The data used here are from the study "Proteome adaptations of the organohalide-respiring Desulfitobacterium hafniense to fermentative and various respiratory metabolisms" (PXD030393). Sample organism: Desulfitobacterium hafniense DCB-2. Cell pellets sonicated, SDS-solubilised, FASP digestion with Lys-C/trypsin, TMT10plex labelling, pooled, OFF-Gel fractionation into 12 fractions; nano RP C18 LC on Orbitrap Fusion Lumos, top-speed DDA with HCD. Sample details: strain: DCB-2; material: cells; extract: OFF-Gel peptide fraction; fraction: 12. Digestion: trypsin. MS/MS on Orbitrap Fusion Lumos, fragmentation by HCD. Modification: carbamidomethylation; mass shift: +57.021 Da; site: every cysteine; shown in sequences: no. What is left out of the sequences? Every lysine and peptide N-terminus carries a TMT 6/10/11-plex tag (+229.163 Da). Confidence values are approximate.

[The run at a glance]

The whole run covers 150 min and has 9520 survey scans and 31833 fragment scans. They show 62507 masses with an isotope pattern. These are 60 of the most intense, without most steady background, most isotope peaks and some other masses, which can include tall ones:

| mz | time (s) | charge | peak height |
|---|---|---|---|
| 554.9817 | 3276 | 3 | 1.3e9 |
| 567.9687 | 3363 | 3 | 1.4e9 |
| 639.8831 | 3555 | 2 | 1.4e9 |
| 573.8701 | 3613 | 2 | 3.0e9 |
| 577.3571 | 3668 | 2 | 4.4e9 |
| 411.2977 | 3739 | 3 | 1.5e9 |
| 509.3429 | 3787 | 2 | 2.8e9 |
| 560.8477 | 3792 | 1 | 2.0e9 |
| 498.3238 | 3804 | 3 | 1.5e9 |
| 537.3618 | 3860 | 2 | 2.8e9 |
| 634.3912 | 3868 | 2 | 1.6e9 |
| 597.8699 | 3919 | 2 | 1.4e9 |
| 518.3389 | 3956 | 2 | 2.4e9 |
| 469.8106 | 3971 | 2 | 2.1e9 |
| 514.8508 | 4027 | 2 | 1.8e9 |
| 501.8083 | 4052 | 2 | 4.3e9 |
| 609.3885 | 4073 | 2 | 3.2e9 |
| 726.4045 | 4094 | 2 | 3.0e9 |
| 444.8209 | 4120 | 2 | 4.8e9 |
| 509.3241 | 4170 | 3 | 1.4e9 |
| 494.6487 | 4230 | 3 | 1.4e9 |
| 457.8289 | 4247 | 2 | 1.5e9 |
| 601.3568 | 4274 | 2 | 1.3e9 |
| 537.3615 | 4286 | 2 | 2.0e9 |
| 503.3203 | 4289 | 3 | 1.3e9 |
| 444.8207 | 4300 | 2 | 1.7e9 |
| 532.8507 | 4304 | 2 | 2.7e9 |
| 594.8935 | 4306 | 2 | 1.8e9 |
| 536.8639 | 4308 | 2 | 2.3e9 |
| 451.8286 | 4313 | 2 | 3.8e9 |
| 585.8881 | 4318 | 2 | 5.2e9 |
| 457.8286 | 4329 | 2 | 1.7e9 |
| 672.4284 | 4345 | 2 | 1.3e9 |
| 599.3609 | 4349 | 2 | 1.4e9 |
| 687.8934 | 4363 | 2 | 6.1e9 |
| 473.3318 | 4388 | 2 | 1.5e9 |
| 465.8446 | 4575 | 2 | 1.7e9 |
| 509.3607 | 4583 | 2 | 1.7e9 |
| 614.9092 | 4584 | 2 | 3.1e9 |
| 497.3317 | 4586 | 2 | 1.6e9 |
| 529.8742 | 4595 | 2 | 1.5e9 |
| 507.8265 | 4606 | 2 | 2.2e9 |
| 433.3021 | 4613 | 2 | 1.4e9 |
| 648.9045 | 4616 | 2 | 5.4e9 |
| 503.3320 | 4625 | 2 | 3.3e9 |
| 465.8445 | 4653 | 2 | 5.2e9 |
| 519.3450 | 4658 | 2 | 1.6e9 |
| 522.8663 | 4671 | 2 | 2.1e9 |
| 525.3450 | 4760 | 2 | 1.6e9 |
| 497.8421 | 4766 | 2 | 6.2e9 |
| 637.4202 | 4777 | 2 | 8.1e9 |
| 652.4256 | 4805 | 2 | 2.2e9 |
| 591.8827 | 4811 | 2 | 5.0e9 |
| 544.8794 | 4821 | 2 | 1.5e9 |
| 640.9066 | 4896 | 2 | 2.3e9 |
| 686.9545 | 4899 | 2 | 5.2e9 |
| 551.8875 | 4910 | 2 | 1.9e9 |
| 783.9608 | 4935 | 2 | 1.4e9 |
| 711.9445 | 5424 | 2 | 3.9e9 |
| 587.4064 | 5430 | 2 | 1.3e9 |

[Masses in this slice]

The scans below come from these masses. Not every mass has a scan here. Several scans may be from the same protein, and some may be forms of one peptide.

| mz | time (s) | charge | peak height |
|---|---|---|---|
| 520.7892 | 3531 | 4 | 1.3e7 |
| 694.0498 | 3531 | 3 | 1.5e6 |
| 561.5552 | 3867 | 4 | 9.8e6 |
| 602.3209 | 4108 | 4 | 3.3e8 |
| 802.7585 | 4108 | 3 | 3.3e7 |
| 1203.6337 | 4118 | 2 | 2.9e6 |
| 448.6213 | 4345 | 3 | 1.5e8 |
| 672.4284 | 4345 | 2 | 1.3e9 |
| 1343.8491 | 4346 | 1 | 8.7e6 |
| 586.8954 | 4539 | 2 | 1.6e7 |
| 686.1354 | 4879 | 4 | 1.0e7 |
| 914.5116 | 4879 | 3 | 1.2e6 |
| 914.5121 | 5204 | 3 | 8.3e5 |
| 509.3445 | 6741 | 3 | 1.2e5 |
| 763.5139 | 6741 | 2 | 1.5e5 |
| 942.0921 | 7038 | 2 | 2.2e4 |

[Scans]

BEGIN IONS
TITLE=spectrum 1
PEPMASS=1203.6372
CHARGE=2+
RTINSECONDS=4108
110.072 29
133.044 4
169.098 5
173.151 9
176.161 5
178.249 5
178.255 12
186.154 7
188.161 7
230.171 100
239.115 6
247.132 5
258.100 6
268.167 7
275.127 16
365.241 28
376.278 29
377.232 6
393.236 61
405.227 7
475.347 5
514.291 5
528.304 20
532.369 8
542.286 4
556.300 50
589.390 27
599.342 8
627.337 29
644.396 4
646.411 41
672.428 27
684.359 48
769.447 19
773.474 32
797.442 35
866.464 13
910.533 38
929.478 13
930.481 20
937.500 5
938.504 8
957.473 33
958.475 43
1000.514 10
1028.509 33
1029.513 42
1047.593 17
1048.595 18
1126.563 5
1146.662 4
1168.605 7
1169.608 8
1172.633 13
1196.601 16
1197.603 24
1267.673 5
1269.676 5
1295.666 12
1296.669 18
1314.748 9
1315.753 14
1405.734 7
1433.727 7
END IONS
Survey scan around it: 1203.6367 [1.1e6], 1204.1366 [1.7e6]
Explained peaks: 230.17: intact tag, 393.24: b1+, 556.30: b2+, 684.36: b4+, 1029.51: b7+ 13C, 910.53: y7-CH4SO+, 797.44: b5+, 1028.51: b7+, 957.47: b6+, 773.47: y6-CH4SO+, 627.34: b3+, 376.28: y1+, 110.07: Imm-H, 365.24: a1+, 672.43: y5-CH4SO+, 589.39: y4+, 1197.60: b9+ 13C, 528.30: a2+, 769.45: a5+, 1296.67: b10+ 13C, 1048.60: y8-CH4SO+ 13C, 1047.59: y8-CH4SO+, 1196.60: b9+, 275.13: HH internal, 1315.75: y11-CH4SO+ 13C, 929.48: a6+, 1295.67: b10+, 1000.51: a7+, 1314.75: y11-CH4SO+, 599.34: a3+, 532.37: y3+, 1169.61: a9+ 13C, 405.23: PAVH internal, 1168.61: a9+, 268.17: PAV internal, 239.12: HT internal, 247.13: HH-CO internal, 169.10: AP internal, 475.35: y2+, 1267.67: a10+, 542.29: PAVHH internal, 133.04: Imm-C(cam), 1146.66: y9-CH4SO+
Possible identities:
- YYAGLCAPAVHHTM[+15.9949]GGVK (0.99)

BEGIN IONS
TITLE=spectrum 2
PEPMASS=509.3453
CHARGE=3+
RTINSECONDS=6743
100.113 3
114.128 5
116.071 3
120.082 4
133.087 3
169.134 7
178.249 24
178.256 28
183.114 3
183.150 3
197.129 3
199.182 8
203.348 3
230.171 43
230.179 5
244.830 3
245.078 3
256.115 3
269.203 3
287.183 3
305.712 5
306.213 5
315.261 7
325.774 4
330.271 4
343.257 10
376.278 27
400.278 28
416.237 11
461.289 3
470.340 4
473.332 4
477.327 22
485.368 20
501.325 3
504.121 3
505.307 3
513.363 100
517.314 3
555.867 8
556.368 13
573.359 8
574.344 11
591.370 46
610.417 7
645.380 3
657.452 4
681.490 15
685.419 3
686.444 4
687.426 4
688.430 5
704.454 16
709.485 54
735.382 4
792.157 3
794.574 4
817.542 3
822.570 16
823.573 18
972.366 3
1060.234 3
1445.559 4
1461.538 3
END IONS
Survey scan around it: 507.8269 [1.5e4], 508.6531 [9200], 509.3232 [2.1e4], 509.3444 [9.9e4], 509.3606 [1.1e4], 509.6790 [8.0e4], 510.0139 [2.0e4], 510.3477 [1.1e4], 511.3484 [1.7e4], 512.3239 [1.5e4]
Explained peaks: 513.36: b3+, 709.49: b5+, 591.37: y3+, 230.17: intact tag, 400.28: b2+, 376.28: y1+, 477.33: y2+, 485.37: a3+, 822.57: b6+, 704.45: y4+, 681.49: a5+, 574.34: y3-NH3+, 343.26: b1+, 573.36: y3-H2O+, 610.42: b4+, 315.26: a1+, 169.13: PV-CO internal, 687.43: y4-NH3+, 686.44: y4-H2O+, 794.57: a6+, 197.13: PV internal, 287.18: y3-H2O++, 817.54: y5+
Possible identities:
- LGIPVLLNTK (0.99)

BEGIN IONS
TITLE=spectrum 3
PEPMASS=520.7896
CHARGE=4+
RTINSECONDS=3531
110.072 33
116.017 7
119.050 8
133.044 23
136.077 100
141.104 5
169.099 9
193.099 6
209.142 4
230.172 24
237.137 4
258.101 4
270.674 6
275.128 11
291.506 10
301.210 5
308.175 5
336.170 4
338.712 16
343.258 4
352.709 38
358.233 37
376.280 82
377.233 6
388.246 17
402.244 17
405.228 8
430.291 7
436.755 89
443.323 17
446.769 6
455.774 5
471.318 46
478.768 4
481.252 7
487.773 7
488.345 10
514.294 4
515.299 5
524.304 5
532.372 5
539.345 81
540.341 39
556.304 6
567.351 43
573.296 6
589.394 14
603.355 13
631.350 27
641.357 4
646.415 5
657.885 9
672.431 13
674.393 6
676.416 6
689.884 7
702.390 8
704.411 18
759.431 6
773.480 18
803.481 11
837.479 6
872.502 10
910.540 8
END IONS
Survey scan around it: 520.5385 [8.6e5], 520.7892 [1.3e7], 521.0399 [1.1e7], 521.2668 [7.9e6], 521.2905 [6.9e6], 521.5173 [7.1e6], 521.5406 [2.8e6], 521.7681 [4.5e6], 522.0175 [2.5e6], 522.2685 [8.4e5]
Compared with scan 1, the neutral mass is about 326.13 Da lighter. The peaks in common include that scan's y1+, y3+ and y4+. Shifted by that mass: scan 1's b3+ to 301.21 (b1+ here), b4+ to 358.23 (b2+ here), b5+ to 471.32 (b3+ here), b6+ to 631.35 (b4+ here), b7+ to 702.39 (b5+ here).
Explained peaks: 376.28: y1+, 471.32: b3+, 358.23: b2+, 110.07: Imm-H, 631.35: b4+, 230.17: intact tag, 133.04: Imm-C(cam), 773.48: y6-CH4SO+, 443.32: a3+, 589.39: y4+, 603.36: a4+, 672.43: y5-CH4SO+, 657.89: y11-CH4SO++, 910.54: y7-CH4SO+, 702.39: b5+, 405.23: PAVH internal, 689.88: y11++, 487.77: y7++, 556.30: y8++, 674.39: a5+, 837.48: y6+, 301.21: b1+, 524.30: y8-CH4SO++, 455.77: y7-CH4SO++, 308.18: AVH internal, 532.37: y3+, 641.36: y10++, 478.77: y7-H2O++
Possible identities:
- AGLCAPAVHHTM[+15.9949]GGVK (0.98)

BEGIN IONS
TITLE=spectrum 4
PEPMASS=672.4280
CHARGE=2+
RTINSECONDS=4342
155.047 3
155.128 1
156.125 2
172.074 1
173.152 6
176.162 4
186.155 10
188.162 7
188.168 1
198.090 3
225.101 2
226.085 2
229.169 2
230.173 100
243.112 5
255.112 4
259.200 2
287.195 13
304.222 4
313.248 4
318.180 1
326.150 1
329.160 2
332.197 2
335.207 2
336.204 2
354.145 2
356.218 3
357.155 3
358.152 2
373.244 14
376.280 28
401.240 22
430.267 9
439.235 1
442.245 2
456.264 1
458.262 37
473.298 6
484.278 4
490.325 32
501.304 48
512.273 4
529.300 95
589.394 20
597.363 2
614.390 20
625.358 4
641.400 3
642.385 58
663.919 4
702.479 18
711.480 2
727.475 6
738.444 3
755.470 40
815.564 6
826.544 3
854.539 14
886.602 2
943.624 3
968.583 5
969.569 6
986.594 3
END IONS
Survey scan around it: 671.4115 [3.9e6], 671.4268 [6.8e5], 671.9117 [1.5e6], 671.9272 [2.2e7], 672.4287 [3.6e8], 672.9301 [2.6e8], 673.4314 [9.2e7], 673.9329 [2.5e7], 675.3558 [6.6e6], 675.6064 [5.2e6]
Explained peaks: 230.17: intact tag, 529.30: b4+, 642.39: b5+, 501.30: a4+, 755.47: b6+, 458.26: b3+, 490.33: y2+, 376.28: y1+, 401.24: b2+, 614.39: a5+, 589.39: y3+, 702.48: y4+, 854.54: b7+, 373.24: a2+, 287.20: b1+, 430.27: a3+, 473.30: y2-NH3+, 815.56: y5+, 727.48: a6+, 968.58: b8+, 243.11: NGA internal, 512.27: b4-NH3+, 663.92: parent-NH3++, 625.36: b5-NH3+, 826.54: a7+, 738.44: b6-NH3+, 943.62: y7+, 259.20: a1+, 886.60: y6+, 172.07: NG internal
Possible identities:
- GNGAILVNK (0.99)

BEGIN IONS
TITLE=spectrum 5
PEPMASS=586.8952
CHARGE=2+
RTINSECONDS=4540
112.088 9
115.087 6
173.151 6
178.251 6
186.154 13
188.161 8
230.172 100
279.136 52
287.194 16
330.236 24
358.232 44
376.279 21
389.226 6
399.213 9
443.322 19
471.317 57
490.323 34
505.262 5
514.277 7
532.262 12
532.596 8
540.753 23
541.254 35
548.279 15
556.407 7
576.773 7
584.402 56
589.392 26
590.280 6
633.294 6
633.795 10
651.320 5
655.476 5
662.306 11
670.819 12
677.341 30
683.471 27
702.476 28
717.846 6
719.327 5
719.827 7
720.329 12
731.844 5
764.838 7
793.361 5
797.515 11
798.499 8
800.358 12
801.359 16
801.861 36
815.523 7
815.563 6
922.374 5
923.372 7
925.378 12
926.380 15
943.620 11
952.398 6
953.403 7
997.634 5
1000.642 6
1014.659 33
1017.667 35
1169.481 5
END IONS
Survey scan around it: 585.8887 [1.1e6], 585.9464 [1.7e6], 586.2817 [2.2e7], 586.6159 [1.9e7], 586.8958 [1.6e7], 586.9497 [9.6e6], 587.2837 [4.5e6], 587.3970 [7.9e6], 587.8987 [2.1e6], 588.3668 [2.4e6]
Compared with scan 4, the neutral mass is about 171.07 Da lighter. Recurring here: that scan's b1+, y1+, y2+, y3+, y4+ and y5+. Moved by the same mass: scan 4's b4+ to 358.23 (b2+ here), b5+ to 471.32 (b3+ here), b6+ to 584.40 (b4+ here), b7+ to 683.47 (b5+ here), b8+ to 797.52 (b6+ here).
Explained peaks: 230.17: intact tag, 471.32: b3+, 584.40: b4+, 358.23: b2+, 490.32: y2+, 702.48: y4+, 683.47: b5+, 589.39: y3+, 330.24: a2+, 376.28: y1+, 443.32: a3+, 287.19: b1+, 797.52: b6+, 556.41: a4+, 815.56: y5+, 655.48: a5+
Possible identities:
- GAILVNK (0.99)

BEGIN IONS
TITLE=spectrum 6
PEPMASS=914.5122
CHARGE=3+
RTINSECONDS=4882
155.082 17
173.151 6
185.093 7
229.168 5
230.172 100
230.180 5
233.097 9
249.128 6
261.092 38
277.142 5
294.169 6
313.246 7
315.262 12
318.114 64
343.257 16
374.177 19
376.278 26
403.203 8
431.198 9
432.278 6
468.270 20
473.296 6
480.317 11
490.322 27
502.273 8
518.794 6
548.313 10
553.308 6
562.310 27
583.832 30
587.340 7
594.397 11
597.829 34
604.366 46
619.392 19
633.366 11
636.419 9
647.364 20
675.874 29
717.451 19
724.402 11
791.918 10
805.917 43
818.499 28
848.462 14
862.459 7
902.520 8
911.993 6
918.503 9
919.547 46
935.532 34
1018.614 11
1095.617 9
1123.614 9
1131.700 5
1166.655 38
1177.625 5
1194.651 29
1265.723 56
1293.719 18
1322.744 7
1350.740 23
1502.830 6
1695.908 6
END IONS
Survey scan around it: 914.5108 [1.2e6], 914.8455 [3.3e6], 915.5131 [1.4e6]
Explained peaks: 230.17: intact tag, 318.11: GPM[+31.9898] internal, 1265.72: a10+, 919.55: y6+, 604.37: y3+, 805.92: b13++, 1166.66: a9+, 261.09: PM[+31.9898] internal, 935.53: b6+, 597.83: b9++, 675.87: b11++, 1194.65: b9+, 818.50: y5+, 562.31: b8++, 490.32: y2+, 376.28: y1+, 1350.74: b11+, 647.36: b10++, 468.27: b6++, 717.45: y4+, 619.39: b3-NH3+, 374.18: PM[+31.9898]L internal, 1293.72: b10+, 155.08: GP internal, 343.26: b1+, 315.26: a1+, 1018.61: y7+, 480.32: b2+, 724.40: b12++, 918.50: b6-NH3+, 1095.62: a8+, 233.10: PM[+31.9898]-CO internal, 431.20: GPM[+31.9898]L internal, 1123.61: b8+, 636.42: b3+, 902.52: y6-NH3+, 587.34: y3-NH3+, 1322.74: a11+, 862.46: b14++, 185.09: PS internal, 518.79: b7++, 553.31: b8-H2O++, 911.99: b15++, 473.30: y2-NH3+, 294.17: y3-NH3++, 1131.70: y8+, 1177.63: b9-NH3+
Possible identities:
- IHRPSDTSAVGPM[+31.9898]LVTTLNNK (0.90)

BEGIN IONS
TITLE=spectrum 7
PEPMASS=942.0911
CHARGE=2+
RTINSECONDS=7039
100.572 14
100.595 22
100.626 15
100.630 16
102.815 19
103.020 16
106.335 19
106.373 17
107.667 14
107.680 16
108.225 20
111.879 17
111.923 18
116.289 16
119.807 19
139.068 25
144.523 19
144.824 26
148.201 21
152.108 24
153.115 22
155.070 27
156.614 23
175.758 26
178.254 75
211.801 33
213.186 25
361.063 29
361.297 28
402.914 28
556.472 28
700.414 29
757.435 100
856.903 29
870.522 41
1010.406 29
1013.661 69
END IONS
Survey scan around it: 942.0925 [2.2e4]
Against scan 2, this peptide measures about 357.15 Da heavier. Moved by the same mass: that scan's b1+ to 700.41 (b4+ here), b2+ to 757.44 (b5+ here), b3+ to 870.52 (b6+ here).
Explained peaks: 757.44: b5+, 1013.66: y7+, 870.52: b6+, 700.41: b4+
Possible identities:
- VEELGIPVLLNTK (0.90)

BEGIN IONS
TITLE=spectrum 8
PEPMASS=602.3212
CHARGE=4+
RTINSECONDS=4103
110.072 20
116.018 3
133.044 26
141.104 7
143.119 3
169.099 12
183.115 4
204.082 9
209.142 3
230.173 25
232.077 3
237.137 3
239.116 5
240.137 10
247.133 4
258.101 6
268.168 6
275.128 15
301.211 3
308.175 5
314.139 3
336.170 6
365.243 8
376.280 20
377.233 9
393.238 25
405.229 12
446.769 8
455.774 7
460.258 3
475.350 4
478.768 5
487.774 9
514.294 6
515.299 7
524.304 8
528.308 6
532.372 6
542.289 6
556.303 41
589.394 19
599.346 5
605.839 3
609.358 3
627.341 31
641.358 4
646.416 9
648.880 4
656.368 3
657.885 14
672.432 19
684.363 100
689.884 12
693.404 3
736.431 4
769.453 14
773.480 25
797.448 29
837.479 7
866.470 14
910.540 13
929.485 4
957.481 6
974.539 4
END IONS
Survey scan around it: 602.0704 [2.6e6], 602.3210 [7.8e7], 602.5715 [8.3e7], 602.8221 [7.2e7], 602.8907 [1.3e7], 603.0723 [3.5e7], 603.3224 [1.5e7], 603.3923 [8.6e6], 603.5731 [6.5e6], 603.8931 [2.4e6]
Same neutral mass as scan 1, at another charge and at about the same time. Recurring here: scan 1's b3+, b4+, b5+, b6+, y1+, y2+, y3+ and y4+.
Explained peaks: 684.36: b4+, 556.30: b2+, 627.34: b3+, 797.45: b5+, 133.04: Imm-C(cam), 230.17: intact tag, 773.48: y6-CH4SO+, 393.24: b1+, 110.07: Imm-H, 376.28: y1+, 589.39: y4+, 672.43: y5-CH4SO+, 275.13: HH internal, 657.89: y11-CH4SO++, 769.45: a5+, 910.54: y7-CH4SO+, 169.10: AP internal, 689.88: y11++, 405.23: PAVH internal, 240.14: APA internal, 487.77: y7++, 204.08: CA-CO internal, 365.24: a1+, 837.48: y6+, 141.10: AP-CO internal, 455.77: y7-CH4SO++, 528.31: a2+, 532.37: y3+, 957.48: b6+, 268.17: PAV internal, 542.29: PAVHH internal, 478.77: y7-H2O++, 239.12: HT internal, 308.18: AVH internal, 599.35: a3+, 974.54: y7+, 247.13: HH-CO internal, 475.35: y2+, 929.49: a6+, 641.36: y10++, 736.43: y5+, 237.14: VH internal, 605.84: y9++, 609.36: y10-CH4SO++, 656.37: a4+, 232.08: CA internal, 209.14: VH-CO internal, 460.26: y11+++
Possible identities:
- YYAGLCAPAVHHTM[+15.9949]GGVK (0.99)

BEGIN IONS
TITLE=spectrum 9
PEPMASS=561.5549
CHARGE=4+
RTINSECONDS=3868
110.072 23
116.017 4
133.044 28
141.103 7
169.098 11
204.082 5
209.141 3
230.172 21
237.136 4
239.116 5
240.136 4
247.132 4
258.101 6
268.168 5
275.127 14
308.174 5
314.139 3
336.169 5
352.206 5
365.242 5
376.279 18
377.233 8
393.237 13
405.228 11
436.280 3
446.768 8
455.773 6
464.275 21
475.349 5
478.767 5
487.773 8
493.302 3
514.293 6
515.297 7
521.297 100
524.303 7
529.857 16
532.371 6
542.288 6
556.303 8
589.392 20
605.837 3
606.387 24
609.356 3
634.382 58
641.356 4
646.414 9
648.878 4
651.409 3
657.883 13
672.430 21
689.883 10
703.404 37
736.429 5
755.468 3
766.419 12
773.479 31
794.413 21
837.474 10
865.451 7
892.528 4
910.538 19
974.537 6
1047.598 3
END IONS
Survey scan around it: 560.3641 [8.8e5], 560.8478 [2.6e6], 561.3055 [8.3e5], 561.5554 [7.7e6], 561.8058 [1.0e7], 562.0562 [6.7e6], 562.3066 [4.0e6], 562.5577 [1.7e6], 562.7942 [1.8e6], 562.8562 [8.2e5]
Against scan 3, the neutral mass is about 163.06 Da heavier. The peaks in common include that scan's y1+, y3+, y4+, y6+, y7++, y8++, y10++ and y11++. Moved by the same mass: that scan's b1+ to 464.28 (b2+ here), b2+ to 521.30 (b3+ here), b3+ to 634.38 (b4+ here), b4+ to 794.41 (b5+ here), b5+ to 865.45 (b6+ here).
Explained peaks: 521.30: b3+, 634.38: b4+, 773.48: y6-CH4SO+, 133.04: Imm-C(cam), 606.39: a4+, 110.07: Imm-H, 794.41: b5+, 672.43: y5-CH4SO+, 230.17: intact tag, 464.28: b2+, 589.39: y4+, 910.54: y7-CH4SO+, 376.28: y1+, 275.13: HH internal, 657.88: y11-CH4SO++, 393.24: b1+, 766.42: a5+, 169.10: AP internal, 405.23: PAVH internal, 689.88: y11++, 837.47: y6+, 487.77: y7++, 556.30: y8++, 141.10: AP-CO internal, 524.30: y8-CH4SO++, 865.45: b6+, 974.54: y7+, 532.37: y3+, 542.29: PAVHH internal, 455.77: y7-CH4SO++, 308.17: AVH internal, 736.43: y5+, 365.24: a1+, 478.77: y7-H2O++, 239.12: HT internal, 268.17: PAV internal, 475.35: y2+, 641.36: y10++, 247.13: HH-CO internal, 237.14: VH internal, 240.14: APA internal, 436.28: a2+, 609.36: y10-CH4SO++, 493.30: a3+, 209.14: VH-CO internal, 1047.60: y8-CH4SO+, 605.84: y9++
Possible identities:
- YAGLCAPAVHHTM[+15.9949]GGVK (0.99)

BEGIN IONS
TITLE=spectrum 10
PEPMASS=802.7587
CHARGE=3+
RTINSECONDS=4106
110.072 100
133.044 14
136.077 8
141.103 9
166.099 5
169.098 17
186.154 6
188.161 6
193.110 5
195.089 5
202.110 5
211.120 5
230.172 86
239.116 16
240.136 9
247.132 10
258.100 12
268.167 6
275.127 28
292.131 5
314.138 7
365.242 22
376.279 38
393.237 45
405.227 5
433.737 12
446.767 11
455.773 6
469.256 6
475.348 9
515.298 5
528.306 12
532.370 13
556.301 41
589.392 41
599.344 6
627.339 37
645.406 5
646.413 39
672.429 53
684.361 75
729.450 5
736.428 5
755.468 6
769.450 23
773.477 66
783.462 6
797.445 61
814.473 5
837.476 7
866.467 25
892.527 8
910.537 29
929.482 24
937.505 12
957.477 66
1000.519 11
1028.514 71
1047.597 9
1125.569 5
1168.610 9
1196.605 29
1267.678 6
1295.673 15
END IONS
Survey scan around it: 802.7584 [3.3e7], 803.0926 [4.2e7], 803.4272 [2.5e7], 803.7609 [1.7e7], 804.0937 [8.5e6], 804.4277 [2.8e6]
Same neutral mass as scan 8, in a different charge state and at about the same time. Shared peaks include that scan's b5+, b6+, y1+, y2+, y3+, y4+, y5+ and y6+.
Explained peaks: 110.07: Imm-H, 230.17: intact tag, 684.36: b4+, 1028.51: b7+, 773.48: y6-CH4SO+, 957.48: b6+, 797.45: b5+, 672.43: y5-CH4SO+, 393.24: b1+, 589.39: y4+, 556.30: b2+, 376.28: y1+, 627.34: b3+, 1196.61: b9+, 910.54: y7-CH4SO+, 275.13: HH internal, 929.48: a6+, 769.45: a5+, 365.24: a1+, 169.10: AP internal, 239.12: HT internal, 1295.67: b10+, 133.04: Imm-C(cam), 532.37: y3+, 528.31: a2+, 1000.52: a7+, 247.13: HH-CO internal, 240.14: APA internal, 1047.60: y8-CH4SO+, 141.10: AP-CO internal, 475.35: y2+, 1168.61: a9+, 136.08: Imm-Y, 837.48: y6+, 599.34: a3+, 268.17: PAV internal, 1267.68: a10+, 292.13: YAG internal, 1125.57: b8+, 736.43: y5+, 211.12: HT-CO internal, 405.23: PAVH internal
Possible identities:
- YYAGLCAPAVHHTM[+15.9949]GGVK (0.99)

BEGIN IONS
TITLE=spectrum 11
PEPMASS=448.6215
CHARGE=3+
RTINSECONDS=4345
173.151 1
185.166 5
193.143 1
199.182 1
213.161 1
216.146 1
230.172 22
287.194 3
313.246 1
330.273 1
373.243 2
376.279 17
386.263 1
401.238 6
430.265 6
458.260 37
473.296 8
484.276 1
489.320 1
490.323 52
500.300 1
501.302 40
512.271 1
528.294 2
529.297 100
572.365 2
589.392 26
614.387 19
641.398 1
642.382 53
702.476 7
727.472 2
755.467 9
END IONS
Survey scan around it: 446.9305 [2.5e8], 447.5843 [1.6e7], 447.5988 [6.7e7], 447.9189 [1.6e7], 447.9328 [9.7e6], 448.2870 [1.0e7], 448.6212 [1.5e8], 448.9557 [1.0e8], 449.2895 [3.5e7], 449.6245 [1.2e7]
Same neutral mass as scan 4, in a different charge state and at about the same time. Shared peaks include that scan's b3+, b4+, b5+, b6+, y1+, y2+, y3+ and y4+.
Explained peaks: 529.30: b4+, 642.38: b5+, 490.32: y2+, 501.30: a4+, 458.26: b3+, 589.39: y3+, 230.17: intact tag, 614.39: a5+, 376.28: y1+, 755.47: b6+, 473.30: y2-NH3+, 702.48: y4+, 401.24: b2+, 430.27: a3+, 185.17: LV-CO internal, 287.19: b1+, 727.47: a6+, 572.37: y3-NH3+, 373.24: a2+, 512.27: b4-NH3+, 213.16: LV internal
Possible identities:
- GNGAILVNK (0.99)

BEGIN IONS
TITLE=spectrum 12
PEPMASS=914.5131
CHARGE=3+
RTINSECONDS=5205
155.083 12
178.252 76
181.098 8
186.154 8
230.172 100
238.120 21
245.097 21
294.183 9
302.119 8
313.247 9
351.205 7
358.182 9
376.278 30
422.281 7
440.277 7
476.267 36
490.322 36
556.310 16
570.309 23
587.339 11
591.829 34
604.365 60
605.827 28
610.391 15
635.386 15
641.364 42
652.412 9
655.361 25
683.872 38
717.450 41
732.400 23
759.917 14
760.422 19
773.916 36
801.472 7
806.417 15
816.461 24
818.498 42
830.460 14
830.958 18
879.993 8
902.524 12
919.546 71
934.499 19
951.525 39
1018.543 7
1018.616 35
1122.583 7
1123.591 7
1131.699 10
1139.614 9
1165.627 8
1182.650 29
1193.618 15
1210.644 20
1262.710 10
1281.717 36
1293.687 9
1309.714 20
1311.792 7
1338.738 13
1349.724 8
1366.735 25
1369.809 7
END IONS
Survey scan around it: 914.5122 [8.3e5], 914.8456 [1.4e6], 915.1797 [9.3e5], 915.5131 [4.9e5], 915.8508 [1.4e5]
Same precursor as scan 6, but 5 min later. A modification may sit on another residue here, which would move the fragments between the two sites. The peaks in common include that scan's y1+, y2+, y3+, y4+, y5+, y6+, y7+ and y8+.
Explained peaks: 230.17: intact tag, 919.55: y6+, 604.37: y3+, 818.50: y5+, 717.45: y4+, 951.53: b6+, 683.87: b11++, 490.32: y2+, 476.27: b6++, 1281.72: a10+, 1018.62: y7+, 376.28: y1+, 1182.65: a9+, 605.83: b9++, 655.36: b10++, 1366.74: b11+, 570.31: b8++, 732.40: b12++, 245.10: PM[+15.9949] internal, 1309.71: b10+, 1210.64: b9+, 934.50: b6-NH3+, 635.39: b3-NH3+, 1193.62: b9-NH3+, 1338.74: a11+, 902.52: y6-NH3+, 155.08: GP internal, 587.34: y3-NH3+, 1131.70: y8+, 358.18: PM[+15.9949]L internal, 652.41: b3+, 1139.61: b8+, 302.12: GPM[+15.9949] internal, 1311.79: y10-CH4SO+, 801.47: y5-NH3+, 1123.59: b8-NH3+ 13C, 1122.58: b8-NH3+
Possible identities:
- IH[+15.9949]RPSDTSAVGPM[+15.9949]LVTTLNNK (0.70)
- another sequence or form (0.30)

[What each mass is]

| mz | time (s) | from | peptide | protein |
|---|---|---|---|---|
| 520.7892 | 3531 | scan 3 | AGLCAPAVHHTM[+15.9949]GGVK | Urocanate reductase (B8FUP4) |
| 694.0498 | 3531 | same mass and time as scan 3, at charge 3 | AGLCAPAVHHTM[+15.9949]GGVK | Urocanate reductase (B8FUP4) |
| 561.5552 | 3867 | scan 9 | YAGLCAPAVHHTM[+15.9949]GGVK | Urocanate reductase (B8FUP4) |
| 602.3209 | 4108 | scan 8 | YYAGLCAPAVHHTM[+15.9949]GGVK | Urocanate reductase (B8FUP4) |
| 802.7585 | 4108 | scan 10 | YYAGLCAPAVHHTM[+15.9949]GGVK | Urocanate reductase (B8FUP4) |
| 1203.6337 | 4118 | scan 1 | YYAGLCAPAVHHTM[+15.9949]GGVK | Urocanate reductase (B8FUP4) |
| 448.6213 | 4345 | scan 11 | GNGAILVNK | Urocanate reductase (B8FUP4) |
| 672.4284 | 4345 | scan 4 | GNGAILVNK | Urocanate reductase (B8FUP4) |
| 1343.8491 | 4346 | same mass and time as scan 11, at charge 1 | GNGAILVNK | Urocanate reductase (B8FUP4) |
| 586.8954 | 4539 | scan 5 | GAILVNK | Urocanate reductase (B8FUP4) |
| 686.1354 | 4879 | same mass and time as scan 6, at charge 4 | IHRPSDTSAVGPM[+31.9898]LVTTLNNK | Urocanate reductase (B8FUP4) |
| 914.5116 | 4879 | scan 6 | IHRPSDTSAVGPM[+31.9898]LVTTLNNK | Urocanate reductase (B8FUP4) |
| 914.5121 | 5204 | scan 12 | IH[+15.9949]RPSDTSAVGPM[+15.9949]LVTTLNNK (uncertain) | Urocanate reductase (B8FUP4), if the peptide is right |
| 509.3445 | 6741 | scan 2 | LGIPVLLNTK | Urocanate reductase (B8FUP4) |
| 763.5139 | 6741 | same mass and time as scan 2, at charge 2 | LGIPVLLNTK | Urocanate reductase (B8FUP4) |
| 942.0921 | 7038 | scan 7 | VEELGIPVLLNTK | Urocanate reductase (B8FUP4) |

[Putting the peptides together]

- Scans 1, 2, 3, 4, 5, 6, 7, 8, 9, 10 and 11: 8 peptides of Urocanate reductase (Dhaf_4309, B8FUP4). These scans cover residues 161-194, 298-306 and 410-427 of its 598 residues. Scan 12 may belong here too.